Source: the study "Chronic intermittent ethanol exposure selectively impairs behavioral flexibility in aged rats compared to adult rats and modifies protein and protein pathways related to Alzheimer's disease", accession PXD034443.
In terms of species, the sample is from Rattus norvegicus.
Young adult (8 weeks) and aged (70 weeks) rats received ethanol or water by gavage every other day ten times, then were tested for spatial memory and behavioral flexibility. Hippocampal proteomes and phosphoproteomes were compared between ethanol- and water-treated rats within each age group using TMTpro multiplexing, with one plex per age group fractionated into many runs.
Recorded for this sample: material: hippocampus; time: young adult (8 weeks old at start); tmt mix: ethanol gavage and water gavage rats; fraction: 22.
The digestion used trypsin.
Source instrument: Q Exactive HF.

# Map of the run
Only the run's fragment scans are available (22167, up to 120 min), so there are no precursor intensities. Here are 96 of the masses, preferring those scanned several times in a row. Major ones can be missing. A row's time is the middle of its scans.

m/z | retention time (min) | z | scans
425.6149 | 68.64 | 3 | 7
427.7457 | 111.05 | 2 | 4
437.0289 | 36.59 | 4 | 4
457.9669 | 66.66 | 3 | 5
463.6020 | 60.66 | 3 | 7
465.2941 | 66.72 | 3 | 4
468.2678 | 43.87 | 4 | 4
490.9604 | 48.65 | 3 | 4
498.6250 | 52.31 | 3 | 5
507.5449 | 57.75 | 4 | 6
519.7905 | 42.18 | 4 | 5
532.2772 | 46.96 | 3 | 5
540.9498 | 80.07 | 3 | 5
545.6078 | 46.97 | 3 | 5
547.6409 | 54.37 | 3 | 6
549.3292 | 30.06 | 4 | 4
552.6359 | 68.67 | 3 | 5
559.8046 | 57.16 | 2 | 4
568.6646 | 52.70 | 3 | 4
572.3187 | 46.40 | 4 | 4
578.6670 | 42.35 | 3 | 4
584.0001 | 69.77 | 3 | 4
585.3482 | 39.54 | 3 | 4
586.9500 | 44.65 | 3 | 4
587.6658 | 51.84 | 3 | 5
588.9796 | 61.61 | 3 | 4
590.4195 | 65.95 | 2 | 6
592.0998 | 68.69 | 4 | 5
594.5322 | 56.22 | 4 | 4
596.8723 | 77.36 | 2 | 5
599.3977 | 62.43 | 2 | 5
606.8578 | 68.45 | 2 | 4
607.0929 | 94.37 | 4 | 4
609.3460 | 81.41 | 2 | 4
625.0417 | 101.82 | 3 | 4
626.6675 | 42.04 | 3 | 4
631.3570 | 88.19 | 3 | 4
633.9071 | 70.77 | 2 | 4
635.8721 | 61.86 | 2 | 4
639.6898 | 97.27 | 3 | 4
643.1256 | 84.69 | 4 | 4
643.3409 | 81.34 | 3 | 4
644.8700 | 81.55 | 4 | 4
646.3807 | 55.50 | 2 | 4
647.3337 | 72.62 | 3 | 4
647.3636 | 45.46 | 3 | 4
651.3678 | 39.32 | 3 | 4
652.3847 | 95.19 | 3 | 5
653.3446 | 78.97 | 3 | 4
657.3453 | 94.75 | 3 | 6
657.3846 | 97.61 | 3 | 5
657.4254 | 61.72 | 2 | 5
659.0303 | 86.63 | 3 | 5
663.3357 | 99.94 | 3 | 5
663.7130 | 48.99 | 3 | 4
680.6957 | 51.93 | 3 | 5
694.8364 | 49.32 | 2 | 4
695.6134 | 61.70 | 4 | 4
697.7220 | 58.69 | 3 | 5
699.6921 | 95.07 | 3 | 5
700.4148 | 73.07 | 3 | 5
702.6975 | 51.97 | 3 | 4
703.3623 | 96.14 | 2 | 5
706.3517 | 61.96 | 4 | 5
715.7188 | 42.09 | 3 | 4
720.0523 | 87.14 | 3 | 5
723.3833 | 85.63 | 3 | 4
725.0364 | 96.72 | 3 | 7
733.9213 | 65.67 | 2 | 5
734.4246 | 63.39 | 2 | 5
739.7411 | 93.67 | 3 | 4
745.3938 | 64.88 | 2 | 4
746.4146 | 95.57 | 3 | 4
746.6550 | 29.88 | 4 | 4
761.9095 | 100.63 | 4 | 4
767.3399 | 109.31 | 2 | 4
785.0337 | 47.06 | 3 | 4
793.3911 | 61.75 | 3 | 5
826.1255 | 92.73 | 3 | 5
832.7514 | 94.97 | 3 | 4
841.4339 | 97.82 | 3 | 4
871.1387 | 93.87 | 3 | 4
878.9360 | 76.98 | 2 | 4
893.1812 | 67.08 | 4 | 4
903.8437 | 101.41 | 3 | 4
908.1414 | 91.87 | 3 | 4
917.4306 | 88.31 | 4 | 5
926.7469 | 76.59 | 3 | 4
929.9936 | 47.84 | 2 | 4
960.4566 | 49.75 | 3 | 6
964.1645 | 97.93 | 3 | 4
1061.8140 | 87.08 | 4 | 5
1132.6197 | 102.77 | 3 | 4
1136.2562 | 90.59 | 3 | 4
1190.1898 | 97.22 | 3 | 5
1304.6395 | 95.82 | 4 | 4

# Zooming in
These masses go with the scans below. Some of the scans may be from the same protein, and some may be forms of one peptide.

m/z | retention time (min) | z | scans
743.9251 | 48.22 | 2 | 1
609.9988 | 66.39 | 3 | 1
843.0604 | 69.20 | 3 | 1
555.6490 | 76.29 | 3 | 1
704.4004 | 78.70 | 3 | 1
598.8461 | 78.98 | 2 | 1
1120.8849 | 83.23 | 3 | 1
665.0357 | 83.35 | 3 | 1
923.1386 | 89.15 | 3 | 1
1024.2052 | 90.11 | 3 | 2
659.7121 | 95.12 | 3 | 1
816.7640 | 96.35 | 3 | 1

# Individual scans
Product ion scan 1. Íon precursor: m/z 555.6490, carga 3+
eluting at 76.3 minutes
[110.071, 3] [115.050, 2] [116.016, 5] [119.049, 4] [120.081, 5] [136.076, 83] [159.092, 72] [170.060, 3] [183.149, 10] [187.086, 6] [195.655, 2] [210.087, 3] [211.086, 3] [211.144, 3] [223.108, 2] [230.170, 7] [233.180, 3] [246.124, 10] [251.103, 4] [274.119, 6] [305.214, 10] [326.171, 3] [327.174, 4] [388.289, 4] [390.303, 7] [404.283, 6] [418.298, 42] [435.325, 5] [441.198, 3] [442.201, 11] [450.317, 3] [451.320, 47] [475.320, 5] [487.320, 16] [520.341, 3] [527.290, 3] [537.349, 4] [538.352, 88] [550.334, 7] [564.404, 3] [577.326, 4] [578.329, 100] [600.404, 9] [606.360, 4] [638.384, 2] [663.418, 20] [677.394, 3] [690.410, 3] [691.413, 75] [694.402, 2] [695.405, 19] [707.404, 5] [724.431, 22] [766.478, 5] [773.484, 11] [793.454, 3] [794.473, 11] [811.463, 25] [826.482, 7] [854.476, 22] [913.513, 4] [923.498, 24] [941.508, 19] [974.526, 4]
Ion assignments: [(451.32, "y1 +K(tmtpro)"), (538.35, "y2 +S"), (724.43, "y3 +W"), (811.46, "y4 +S"), (974.53, "y5 +Y"), (418.30, "b1 +(tmtpro)-I"), (578.33, "b2 +C(cam)"), (691.41, "b3 +I"), (854.48, "b4 +Y"), (941.51, "b5 +S"), (520.34, "y2-H2O"), (707.40, "y3-NH3"), (793.45, "y4-H2O"), (923.50, "b5-H2O"), (390.30, "a1"), (550.33, "a2"), (663.42, "a3"), (826.48, "a4"), (913.51, "a5"), (223.11, "int(YS-CO)"), (246.12, "int(SW-CO)"), (251.10, "int(YS)"), (274.12, "int(SW)"), (136.08, "immonium Y"), (159.09, "immonium W"), (305.21, "tag ion")]
Interpretation: (tmtpro)-IC(cam)IYSWSK(tmtpro)
Estimated probability: 99%
Competing matches: none
Protein: Elongator complex protein 2 (Elp2, Q496Z0)

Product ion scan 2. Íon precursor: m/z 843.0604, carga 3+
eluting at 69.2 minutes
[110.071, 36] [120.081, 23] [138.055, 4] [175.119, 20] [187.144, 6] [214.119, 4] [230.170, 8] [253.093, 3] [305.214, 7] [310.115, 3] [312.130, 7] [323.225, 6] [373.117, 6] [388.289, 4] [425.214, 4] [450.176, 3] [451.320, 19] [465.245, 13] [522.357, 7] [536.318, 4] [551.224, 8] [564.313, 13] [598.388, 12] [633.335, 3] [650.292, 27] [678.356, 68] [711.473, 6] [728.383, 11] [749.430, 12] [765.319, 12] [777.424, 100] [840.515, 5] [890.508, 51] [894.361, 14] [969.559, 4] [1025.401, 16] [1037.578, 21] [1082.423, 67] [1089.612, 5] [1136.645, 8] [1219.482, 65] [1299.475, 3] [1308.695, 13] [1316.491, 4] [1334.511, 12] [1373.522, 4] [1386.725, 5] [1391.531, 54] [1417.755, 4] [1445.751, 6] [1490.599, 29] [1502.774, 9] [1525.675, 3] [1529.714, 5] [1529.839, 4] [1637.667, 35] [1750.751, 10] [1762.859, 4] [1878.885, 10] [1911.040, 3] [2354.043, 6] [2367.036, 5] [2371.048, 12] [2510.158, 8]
Ion assignments: [(175.12, "y1 +R"), (450.18, "y3 +C(cam)D"), (551.22, "y4 +T"), (650.29, "y5 +V"), (765.32, "y6 +D"), (894.36, "y7 +E"), (1025.40, "y8 +M"), (1082.42, "y9 +G"), (1219.48, "y10 +H"), (1334.51, "y11 +D"), (1391.53, "y12 +G"), (1490.60, "y13 +V"), (1637.67, "y14 +F"), (1750.75, "y15 +I"), (465.25, "b1 +(tmtpro)-C(cam)"), (564.31, "b2 +V"), (678.36, "b3 +N"), (777.42, "b4 +V"), (890.51, "b5 +I"), (1037.58, "b6 +F"), (1136.65, "b7 +V"), (1308.70, "b9 +GD"), (1445.75, "b10 +H"), (1502.77, "b11 +G"), (1762.86, "b13 +ME"), (1316.49, "y11-H2O"), (1373.52, "y12-H2O"), (536.32, "a2"), (749.43, "a4"), (1417.76, "a10"), (214.12, "int(VN)"), (253.09, "int(DH)"), (310.12, "int(GDH)"), (110.07, "immonium H"), (120.08, "immonium F"), (305.21, "tag ion")]
Interpretation: (tmtpro)-C(cam)VNVIFVGDHGMEDVTC(cam)DR
Estimated probability: 99%
Competing matches: none
Protein: Autotaxin (Enpp2, Q64610)

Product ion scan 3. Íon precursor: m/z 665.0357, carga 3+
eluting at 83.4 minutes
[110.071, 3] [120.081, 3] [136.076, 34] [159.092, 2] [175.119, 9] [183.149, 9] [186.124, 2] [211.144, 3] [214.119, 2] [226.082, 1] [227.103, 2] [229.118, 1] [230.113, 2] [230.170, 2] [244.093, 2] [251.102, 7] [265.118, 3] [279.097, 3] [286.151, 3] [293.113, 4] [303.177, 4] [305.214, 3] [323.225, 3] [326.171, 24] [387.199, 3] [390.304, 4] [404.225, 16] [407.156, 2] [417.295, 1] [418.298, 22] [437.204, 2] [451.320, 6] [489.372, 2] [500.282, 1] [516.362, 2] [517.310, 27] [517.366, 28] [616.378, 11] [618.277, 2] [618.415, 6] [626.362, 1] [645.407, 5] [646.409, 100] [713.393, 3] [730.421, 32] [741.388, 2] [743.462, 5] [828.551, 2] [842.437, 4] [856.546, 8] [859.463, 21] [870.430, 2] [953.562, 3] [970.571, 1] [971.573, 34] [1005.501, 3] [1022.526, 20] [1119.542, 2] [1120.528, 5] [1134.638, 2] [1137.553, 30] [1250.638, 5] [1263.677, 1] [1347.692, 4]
Ion assignments: [(175.12, "y1 +R"), (303.18, "y2 +Q"), (404.23, "y3 +T"), (517.31, "y4 +I"), (616.38, "y5 +V"), (730.42, "y6 +N"), (859.46, "y7 +E"), (1022.53, "y8 +Y"), (1137.55, "y9 +D"), (1250.64, "y10 +L"), (1347.69, "y11 +P"), (418.30, "b1 +(tmtpro)-L"), (517.37, "b2 +V"), (646.41, "b3 +E"), (743.46, "b4 +P"), (856.55, "b5 +L"), (971.57, "b6 +D"), (1134.64, "b7 +Y"), (1263.68, "b8 +E"), (286.15, "y2-NH3"), (387.20, "y3-NH3"), (500.28, "y4-NH3"), (713.39, "y6-NH3"), (842.44, "y7-NH3"), (1005.50, "y8-NH3"), (1119.54, "y9-H2O"), (1120.53, "y9-NH3"), (953.56, "b6-H2O"), (390.30, "a1"), (489.37, "a2"), (618.42, "a3"), (828.55, "a5"), (183.15, "int(PL-CO)"), (186.12, "int(NV-CO)"), (211.14, "int(PL)"), (214.12, "int(NV)"), (226.08, "int(EN-H2O)"), (227.10, "int(EP)"), (229.12, "int(VE)"), (230.11, "int(TQ)"), (244.09, "int(EN)"), (251.10, "int(DY-CO)"), (265.12, "int(YE-CO)"), (279.10, "int(DY)"), (293.11, "int(YE)"), (326.17, "int(VEP)"), (407.16, "int(YEN)"), (618.28, "int(PLDYE)"), (136.08, "immonium Y"), (305.21, "tag ion")]
Interpretation: (tmtpro)-LVEPLDYENVITQR
Estimated probability: 99%
Competing matches: none
Protein: Dedicator of cytokinesis 11 (Dock11, A0A0G2JV16)

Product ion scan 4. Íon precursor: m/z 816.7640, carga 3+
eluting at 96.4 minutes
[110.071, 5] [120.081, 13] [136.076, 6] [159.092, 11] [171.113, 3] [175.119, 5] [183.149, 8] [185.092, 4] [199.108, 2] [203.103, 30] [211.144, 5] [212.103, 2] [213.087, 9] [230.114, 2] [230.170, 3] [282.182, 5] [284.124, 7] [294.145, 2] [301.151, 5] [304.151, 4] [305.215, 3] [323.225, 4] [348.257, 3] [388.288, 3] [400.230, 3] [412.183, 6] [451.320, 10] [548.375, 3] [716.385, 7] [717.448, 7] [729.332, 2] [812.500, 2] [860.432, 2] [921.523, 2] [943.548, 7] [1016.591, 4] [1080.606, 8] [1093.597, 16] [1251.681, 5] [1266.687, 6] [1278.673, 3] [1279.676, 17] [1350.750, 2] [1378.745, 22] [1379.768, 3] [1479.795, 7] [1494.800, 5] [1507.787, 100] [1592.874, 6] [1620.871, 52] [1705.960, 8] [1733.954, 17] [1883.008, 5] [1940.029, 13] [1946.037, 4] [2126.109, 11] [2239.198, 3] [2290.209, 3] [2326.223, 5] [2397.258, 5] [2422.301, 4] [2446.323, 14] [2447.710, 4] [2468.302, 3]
Ion assignments: [(175.12, "y1 +R"), (400.23, "y4 +PGA"), (812.50, "y8"), (1016.59, "y10 +GF"), (120.08, "immonium F"), (305.22, "tag ion")]
Interpretation: (tmtpro)-SFMSANTFGNAGFSVLLPGAR
Estimated probability: 90%
Competing matches: none
Protein: Aspartate beta-hydroxylase domain containing 1 (Asphd1, D3ZWE1)

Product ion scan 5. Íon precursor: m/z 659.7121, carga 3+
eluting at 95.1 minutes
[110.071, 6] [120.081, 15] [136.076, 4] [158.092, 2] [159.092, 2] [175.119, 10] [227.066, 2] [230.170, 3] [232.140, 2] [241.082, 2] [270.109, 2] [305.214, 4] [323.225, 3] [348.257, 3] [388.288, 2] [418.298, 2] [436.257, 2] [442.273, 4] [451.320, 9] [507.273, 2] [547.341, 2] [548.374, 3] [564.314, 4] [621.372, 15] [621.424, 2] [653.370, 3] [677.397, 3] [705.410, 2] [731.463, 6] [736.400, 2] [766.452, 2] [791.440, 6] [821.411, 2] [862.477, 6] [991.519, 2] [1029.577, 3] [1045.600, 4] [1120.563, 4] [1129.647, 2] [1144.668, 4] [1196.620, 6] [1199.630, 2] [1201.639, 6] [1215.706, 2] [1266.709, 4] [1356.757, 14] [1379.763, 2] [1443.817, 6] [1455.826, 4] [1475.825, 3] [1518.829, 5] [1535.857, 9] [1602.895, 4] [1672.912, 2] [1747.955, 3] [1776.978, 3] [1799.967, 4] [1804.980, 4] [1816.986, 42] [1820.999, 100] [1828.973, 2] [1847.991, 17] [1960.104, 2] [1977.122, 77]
Ion assignments: none
Interpretation: unassigned

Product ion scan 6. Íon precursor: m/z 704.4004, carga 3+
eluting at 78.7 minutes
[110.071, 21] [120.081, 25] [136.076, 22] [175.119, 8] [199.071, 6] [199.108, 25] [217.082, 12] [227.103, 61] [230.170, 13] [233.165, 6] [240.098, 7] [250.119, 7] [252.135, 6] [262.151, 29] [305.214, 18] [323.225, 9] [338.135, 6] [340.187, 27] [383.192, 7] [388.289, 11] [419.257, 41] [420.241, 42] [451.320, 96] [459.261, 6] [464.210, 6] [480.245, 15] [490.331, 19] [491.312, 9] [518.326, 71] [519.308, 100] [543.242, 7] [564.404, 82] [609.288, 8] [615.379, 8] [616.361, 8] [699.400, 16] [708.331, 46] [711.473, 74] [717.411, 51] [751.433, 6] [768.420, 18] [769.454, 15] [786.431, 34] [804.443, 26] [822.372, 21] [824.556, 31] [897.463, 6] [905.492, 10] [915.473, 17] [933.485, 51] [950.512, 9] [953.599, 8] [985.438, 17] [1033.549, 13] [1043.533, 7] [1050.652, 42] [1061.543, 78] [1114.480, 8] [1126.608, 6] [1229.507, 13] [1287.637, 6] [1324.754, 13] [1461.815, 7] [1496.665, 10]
Ion assignments: [(451.32, "y1 +K(tmtpro)"), (564.40, "y2 +L"), (711.47, "y3 +F"), (824.56, "y4 +L"), (953.60, "y5 +E"), (1050.65, "y6 +P"), (420.24, "b1 +(tmtpro)-D"), (519.31, "b2 +V"), (616.36, "b3 +P"), (717.41, "b4 +T"), (804.44, "b5 +S"), (933.49, "b6 +E"), (1061.54, "b7 +Q"), (1287.64, "b9 +PE"), (699.40, "b4-H2O"), (786.43, "b5-H2O"), (915.47, "b6-H2O"), (1043.53, "b7-H2O"), (491.31, "a2"), (905.49, "a6"), (1033.55, "a7"), (199.07, "int(SE-H2O)"), (199.11, "int(PT)"), (217.08, "int(SE)"), (227.10, "int(PE)"), (340.19, "int(PEL)"), (543.24, "int(PTSEQ)"), (120.08, "immonium F"), (305.21, "tag ion")]
Interpretation: (tmtpro)-DVPTSEQPELFLK(tmtpro)
Estimated probability: 99%
Competing matches: none
Protein: Serine/threonine-protein phosphatase 2A 56 kDa regulatory subunit (Ppp2r5e, A0ABK0LBC2)

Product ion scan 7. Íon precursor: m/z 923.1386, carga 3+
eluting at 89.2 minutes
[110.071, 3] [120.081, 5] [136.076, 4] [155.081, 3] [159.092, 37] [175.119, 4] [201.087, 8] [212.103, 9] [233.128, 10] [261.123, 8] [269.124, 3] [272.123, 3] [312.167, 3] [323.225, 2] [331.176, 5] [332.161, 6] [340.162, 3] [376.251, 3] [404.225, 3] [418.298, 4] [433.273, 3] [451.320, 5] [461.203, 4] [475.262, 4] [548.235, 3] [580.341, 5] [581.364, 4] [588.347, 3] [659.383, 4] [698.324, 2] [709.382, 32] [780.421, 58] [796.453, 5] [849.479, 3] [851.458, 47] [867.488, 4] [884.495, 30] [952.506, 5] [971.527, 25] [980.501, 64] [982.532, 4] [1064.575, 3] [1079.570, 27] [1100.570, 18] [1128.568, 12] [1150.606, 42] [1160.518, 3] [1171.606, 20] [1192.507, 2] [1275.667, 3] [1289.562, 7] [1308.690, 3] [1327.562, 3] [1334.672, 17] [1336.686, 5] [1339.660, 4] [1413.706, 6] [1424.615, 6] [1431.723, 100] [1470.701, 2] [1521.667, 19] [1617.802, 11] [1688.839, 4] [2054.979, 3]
Ion assignments: [(175.12, "y1 +R"), (404.23, "y4 +SAA"), (475.26, "y5 +A"), (588.35, "y6 +L"), (659.38, "y7 +A"), (884.50, "y9 +PQ"), (971.53, "y10 +S"), (1100.57, "y11 +E"), (1171.61, "y12 +A"), (1334.67, "y13 +Y"), (1431.72, "y14 +P"), (1617.80, "y15 +W"), (1688.84, "y16 +A"), (376.25, "b1 +(tmtpro)-A"), (433.27, "b2 +G"), (580.34, "b3 +F"), (709.38, "b4 +E"), (780.42, "b5 +A"), (851.46, "b6 +A"), (980.50, "b7 +E"), (1079.57, "b8 +V"), (1150.61, "b9 +A"), (1336.69, "b10 +W"), (1413.71, "y14-H2O"), (952.51, "a7"), (1308.69, "a10"), (201.09, "int(EA)"), (233.13, "int(PY-CO)"), (261.12, "int(PY)"), (272.12, "int(EAA)"), (332.16, "int(PYA)"), (461.20, "int(PYAE)"), (548.24, "int(PYAES)"), (120.08, "immonium F"), (136.08, "immonium Y"), (159.09, "immonium W")]
Interpretation: (tmtpro)-AGFEAAEVAWPYAESPQALASAAR
Estimated probability: 99%
Competing matches: none
Protein: Putative hydroxypyruvate isomerase (Hyi, F1LZJ4)

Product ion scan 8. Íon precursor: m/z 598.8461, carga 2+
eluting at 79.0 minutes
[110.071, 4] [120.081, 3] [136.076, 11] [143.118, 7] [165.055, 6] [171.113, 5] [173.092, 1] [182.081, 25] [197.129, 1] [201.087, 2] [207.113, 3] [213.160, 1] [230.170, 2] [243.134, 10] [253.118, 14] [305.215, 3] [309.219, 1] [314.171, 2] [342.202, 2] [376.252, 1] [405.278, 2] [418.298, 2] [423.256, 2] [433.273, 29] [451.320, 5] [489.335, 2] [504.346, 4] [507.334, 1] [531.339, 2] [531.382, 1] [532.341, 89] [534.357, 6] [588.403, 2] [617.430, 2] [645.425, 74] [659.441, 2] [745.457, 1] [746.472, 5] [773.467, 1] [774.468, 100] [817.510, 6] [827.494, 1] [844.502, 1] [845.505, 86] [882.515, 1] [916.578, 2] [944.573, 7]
Ion assignments: [(182.08, "y1 +Y"), (253.12, "y2 +A"), (433.27, "b1 +(tmtpro)-Q"), (532.34, "b2 +V"), (645.43, "b3 +L"), (774.47, "b4 +E"), (845.51, "b5 +A"), (944.57, "b6 +V"), (827.49, "b5-H2O"), (405.28, "a1"), (504.35, "a2"), (617.43, "a3"), (746.47, "a4"), (817.51, "a5"), (916.58, "a6"), (143.12, "int(AV-CO)"), (171.11, "int(AV)"), (173.09, "int(EA-CO)"), (201.09, "int(EA)"), (213.16, "int(VL)"), (243.13, "int(LE)"), (314.17, "int(LEA)"), (342.20, "int(VLE)"), (136.08, "immonium Y"), (305.22, "tag ion")]
Interpretation: (tmtpro)-QVLEAVAY
Estimated probability: 99%
Competing matches: none
Protein: CaM kinase-like vesicle-associated protein (Camkv, Q63092)

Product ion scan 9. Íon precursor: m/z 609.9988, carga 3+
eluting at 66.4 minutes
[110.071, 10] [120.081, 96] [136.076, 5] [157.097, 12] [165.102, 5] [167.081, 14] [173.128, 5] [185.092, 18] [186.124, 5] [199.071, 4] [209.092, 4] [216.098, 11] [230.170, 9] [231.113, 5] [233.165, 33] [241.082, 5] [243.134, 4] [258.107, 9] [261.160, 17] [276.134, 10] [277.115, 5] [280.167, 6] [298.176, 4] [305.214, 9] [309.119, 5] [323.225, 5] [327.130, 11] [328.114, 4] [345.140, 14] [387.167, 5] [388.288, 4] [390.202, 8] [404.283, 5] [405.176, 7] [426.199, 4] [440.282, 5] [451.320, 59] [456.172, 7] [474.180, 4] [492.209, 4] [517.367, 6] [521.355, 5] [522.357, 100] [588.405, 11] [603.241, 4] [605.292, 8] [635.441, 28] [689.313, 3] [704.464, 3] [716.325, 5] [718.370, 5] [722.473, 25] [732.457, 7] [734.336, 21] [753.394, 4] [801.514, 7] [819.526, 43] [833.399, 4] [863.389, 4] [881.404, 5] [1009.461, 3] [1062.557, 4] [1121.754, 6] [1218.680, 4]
Ion assignments: [(451.32, "y1 +K(tmtpro)"), (522.36, "y2 +A"), (635.44, "y3 +I"), (722.47, "y4 +S"), (819.53, "y5 +P"), (261.16, "b2 +FL"), (390.20, "b3 +E"), (605.29, "b5 +SQ"), (734.34, "b6 +E"), (881.40, "b7 +F"), (1009.46, "b8 +Q"), (704.46, "y4-H2O"), (801.51, "y5-H2O"), (716.33, "b6-H2O"), (863.39, "b7-H2O"), (233.17, "a2"), (157.10, "int(PS-CO)"), (167.08, "int(PS-H2O)"), (185.09, "int(PS)"), (216.10, "int(SQ)"), (243.13, "int(LE)"), (258.11, "int(QE)"), (276.13, "int(FQ)"), (280.17, "int(PSI-H2O)"), (298.18, "int(PSI)"), (327.13, "int(ESQ-H2O)"), (345.14, "int(ESQ)"), (387.17, "int(QEF-H2O)"), (405.18, "int(QEF)"), (474.18, "int(ESQE)"), (492.21, "int(SQEF)"), (120.08, "immonium F"), (305.21, "tag ion")]
Interpretation: FLESQEFQPSIAK(tmtpro)
Estimated probability: 99%
Competing matches: none
Protein: Serine/threonine-protein phosphatase 2A 56 kDa regulatory subunit (Ppp2r5e, A0ABK0LBC2)

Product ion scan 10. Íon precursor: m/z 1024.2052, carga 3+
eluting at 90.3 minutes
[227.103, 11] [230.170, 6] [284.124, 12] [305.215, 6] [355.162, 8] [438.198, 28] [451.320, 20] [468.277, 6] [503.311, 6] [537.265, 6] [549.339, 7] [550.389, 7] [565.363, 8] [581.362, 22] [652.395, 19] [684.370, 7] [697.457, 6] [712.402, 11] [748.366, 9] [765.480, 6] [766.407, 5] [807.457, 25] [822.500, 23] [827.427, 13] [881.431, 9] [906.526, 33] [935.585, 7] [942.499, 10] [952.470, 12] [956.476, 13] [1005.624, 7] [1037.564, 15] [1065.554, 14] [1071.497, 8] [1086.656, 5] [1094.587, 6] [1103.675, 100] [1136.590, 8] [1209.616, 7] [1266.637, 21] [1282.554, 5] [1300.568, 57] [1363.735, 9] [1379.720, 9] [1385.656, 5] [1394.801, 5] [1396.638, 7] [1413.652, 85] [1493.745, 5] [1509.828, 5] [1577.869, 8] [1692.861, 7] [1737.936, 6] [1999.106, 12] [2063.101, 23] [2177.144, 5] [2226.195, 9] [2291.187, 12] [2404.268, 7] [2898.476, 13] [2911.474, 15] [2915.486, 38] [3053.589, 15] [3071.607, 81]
Ion assignments: [(451.32, "y1 +K(tmtpro)"), (565.36, "y2 +N"), (652.40, "y3 +S"), (765.48, "y4 +L"), (822.50, "y5 +G"), (935.59, "y6 +L"), (1103.68, "y8 +PA"), (549.34, "b2 +(tmtpro)-ML"), (712.40, "b3 +Y"), (827.43, "b4 +D"), (956.48, "b5 +E"), (1071.50, "b6 +D"), (1300.57, "b8 +ND"), (1413.65, "b9 +L"), (1086.66, "y8-NH3"), (1282.55, "b8-H2O"), (1396.64, "b9-NH3"), (1385.66, "a9"), (227.10, "int(PE)"), (284.12, "int(PEG)"), (355.16, "int(PEGA)"), (305.22, "tag ion")]
Interpretation: (tmtpro)-MLYDEDNDLPEGATVPALGLSNK(tmtpro)
Estimated probability: 99%
Competing matches: none
Protein: Elongator complex protein 2 (Elp2, Q496Z0)

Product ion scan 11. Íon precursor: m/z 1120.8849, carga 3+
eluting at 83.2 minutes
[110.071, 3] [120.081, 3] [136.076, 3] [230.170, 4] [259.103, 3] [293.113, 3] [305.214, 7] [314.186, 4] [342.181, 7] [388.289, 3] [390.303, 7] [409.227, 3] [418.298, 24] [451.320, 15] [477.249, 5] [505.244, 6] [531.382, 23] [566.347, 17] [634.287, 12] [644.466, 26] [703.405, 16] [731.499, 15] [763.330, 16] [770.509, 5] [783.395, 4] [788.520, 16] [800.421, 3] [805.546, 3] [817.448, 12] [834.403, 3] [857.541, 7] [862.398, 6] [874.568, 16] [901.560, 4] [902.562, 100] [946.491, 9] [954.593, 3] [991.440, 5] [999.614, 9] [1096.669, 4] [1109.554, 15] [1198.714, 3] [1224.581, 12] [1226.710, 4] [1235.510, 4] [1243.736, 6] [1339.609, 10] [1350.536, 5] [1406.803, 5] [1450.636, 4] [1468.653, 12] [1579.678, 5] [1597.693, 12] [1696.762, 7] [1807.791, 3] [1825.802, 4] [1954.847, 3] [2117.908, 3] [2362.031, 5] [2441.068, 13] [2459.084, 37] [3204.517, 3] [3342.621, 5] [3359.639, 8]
Ion assignments: [(451.32, "y1 +K(tmtpro)"), (566.35, "y2 +D"), (703.41, "y3 +H"), (817.45, "y4 +N"), (409.23, "y4^2"), (946.49, "y5 +E"), (1109.55, "y6 +Y"), (1224.58, "y7 +D"), (1339.61, "y8 +D"), (1468.65, "y9 +E"), (1597.69, "y10 +E"), (1696.76, "y11 +V"), (1825.80, "y12 +E"), (1954.85, "y13 +E"), (2117.91, "y14 +Y"), (2362.03, "y16 +PF"), (2459.08, "y17 +P"), (418.30, "b1 +(tmtpro)-I"), (531.38, "b2 +L"), (644.47, "b3 +L"), (731.50, "b4 +S"), (788.52, "b5 +G"), (902.56, "b6 +N"), (999.61, "b7 +P"), (1096.67, "b8 +P"), (1243.74, "b9 +F"), (1406.80, "b10 +Y"), (800.42, "y4-NH3"), (1450.64, "y9-H2O"), (1579.68, "y10-H2O"), (1807.79, "y12-H2O"), (2441.07, "y17-H2O"), (770.51, "b5-H2O"), (1226.71, "b9-NH3"), (390.30, "a1"), (874.57, "a6"), (259.10, "int(SGN)"), (293.11, "int(YE)"), (342.18, "int(PPF)"), (505.24, "int(PPFY)"), (634.29, "int(PPFYE)"), (763.33, "int(PPFYEE)"), (110.07, "immonium H"), (120.08, "immonium F"), (136.08, "immonium Y"), (305.21, "tag ion")]
Interpretation: (tmtpro)-ILLSGNPPFYEEVEEDDYENHDK(tmtpro)
Estimated probability: 99%
Competing matches: none
Protein: CaM kinase-like vesicle-associated protein (Camkv, Q63092)

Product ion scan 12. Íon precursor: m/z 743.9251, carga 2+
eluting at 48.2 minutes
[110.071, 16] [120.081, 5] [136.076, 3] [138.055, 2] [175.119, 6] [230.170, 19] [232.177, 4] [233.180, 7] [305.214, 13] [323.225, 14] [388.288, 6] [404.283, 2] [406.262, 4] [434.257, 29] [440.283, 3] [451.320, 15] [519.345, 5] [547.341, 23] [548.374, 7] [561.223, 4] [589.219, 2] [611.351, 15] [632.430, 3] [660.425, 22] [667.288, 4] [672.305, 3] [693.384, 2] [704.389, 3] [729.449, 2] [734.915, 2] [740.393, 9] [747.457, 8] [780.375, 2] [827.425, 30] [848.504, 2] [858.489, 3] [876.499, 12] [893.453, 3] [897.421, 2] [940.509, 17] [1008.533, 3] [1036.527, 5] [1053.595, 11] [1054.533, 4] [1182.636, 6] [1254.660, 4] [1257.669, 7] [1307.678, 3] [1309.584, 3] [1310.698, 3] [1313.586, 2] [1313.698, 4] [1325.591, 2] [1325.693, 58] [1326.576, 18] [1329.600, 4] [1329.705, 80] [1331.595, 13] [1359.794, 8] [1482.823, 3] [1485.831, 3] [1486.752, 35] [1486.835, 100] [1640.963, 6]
Ion assignments: [(451.32, "y1 +K(tmtpro)"), (611.35, "y2 +C(cam)"), (740.39, "y3 +E"), (827.43, "y4 +S"), (940.51, "y5 +I"), (1053.60, "y6 +I"), (434.26, "b1 +(tmtpro)-E"), (547.34, "b2 +I"), (660.43, "b3 +I"), (747.46, "b4 +S"), (876.50, "b5 +E"), (1036.53, "b6 +C(cam)"), (729.45, "b4-H2O"), (858.49, "b5-H2O"), (406.26, "a1"), (519.35, "a2"), (632.43, "a3"), (848.50, "a5"), (1008.53, "a6"), (734.92, "precursor-H2O^2"), (1486.84, "precursor"), (305.21, "tag ion")]
Interpretation: (tmtpro)-EIISEC(cam)K(tmtpro)
Estimated probability: 99%
Competing matches: none
Protein: Ubiquitin associated and SH3 domain containing, B (Ubash3b, A0A8I5YC04)

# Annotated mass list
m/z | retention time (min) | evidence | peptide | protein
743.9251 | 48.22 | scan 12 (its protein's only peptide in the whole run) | (tmtpro)-EIISEC(cam)K(tmtpro) | Ubash3b (rests on one peptide)
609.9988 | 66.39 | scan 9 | FLESQEFQPSIAK(tmtpro) | Ppp2r5e
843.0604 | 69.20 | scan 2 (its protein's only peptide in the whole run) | (tmtpro)-C(cam)VNVIFVGDHGMEDVTC(cam)DR | Enpp2 (rests on one peptide)
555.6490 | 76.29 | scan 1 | (tmtpro)-IC(cam)IYSWSK(tmtpro) | Elp2
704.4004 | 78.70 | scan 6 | (tmtpro)-DVPTSEQPELFLK(tmtpro) | Ppp2r5e
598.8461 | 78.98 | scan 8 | (tmtpro)-QVLEAVAY | Camkv
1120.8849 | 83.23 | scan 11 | (tmtpro)-ILLSGNPPFYEEVEEDDYENHDK(tmtpro) | Camkv
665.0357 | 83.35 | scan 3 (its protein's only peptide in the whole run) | (tmtpro)-LVEPLDYENVITQR | Dock11 (rests on one peptide)
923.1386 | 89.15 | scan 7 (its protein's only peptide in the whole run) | (tmtpro)-AGFEAAEVAWPYAESPQALASAAR | Hyi (rests on one peptide)
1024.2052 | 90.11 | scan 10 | (tmtpro)-MLYDEDNDLPEGATVPALGLSNK(tmtpro) | Elp2
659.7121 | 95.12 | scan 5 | unknown | -
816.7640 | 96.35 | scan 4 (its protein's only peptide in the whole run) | (tmtpro)-SFMSANTFGNAGFSVLLPGAR | Asphd1 (rests on one peptide)

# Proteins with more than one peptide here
- Scans 1 and 10: 2 peptides of Elongator complex protein 2 (Elp2, Q496Z0). These scans cover residues 484-506 and 747-754 of its 821 residues.
- Scans 6 and 9: 2 peptides of Serine/threonine-protein phosphatase 2A 56 kDa regulatory subunit (Ppp2r5e, A0ABK0LBC2). These scans cover residues 53-65 and 161-173 of its 496 residues.
- Scans 8 and 11: 2 peptides of CaM kinase-like vesicle-associated protein (Camkv, Q63092). These scans cover residues 128-135 and 212-234 of its 504 residues.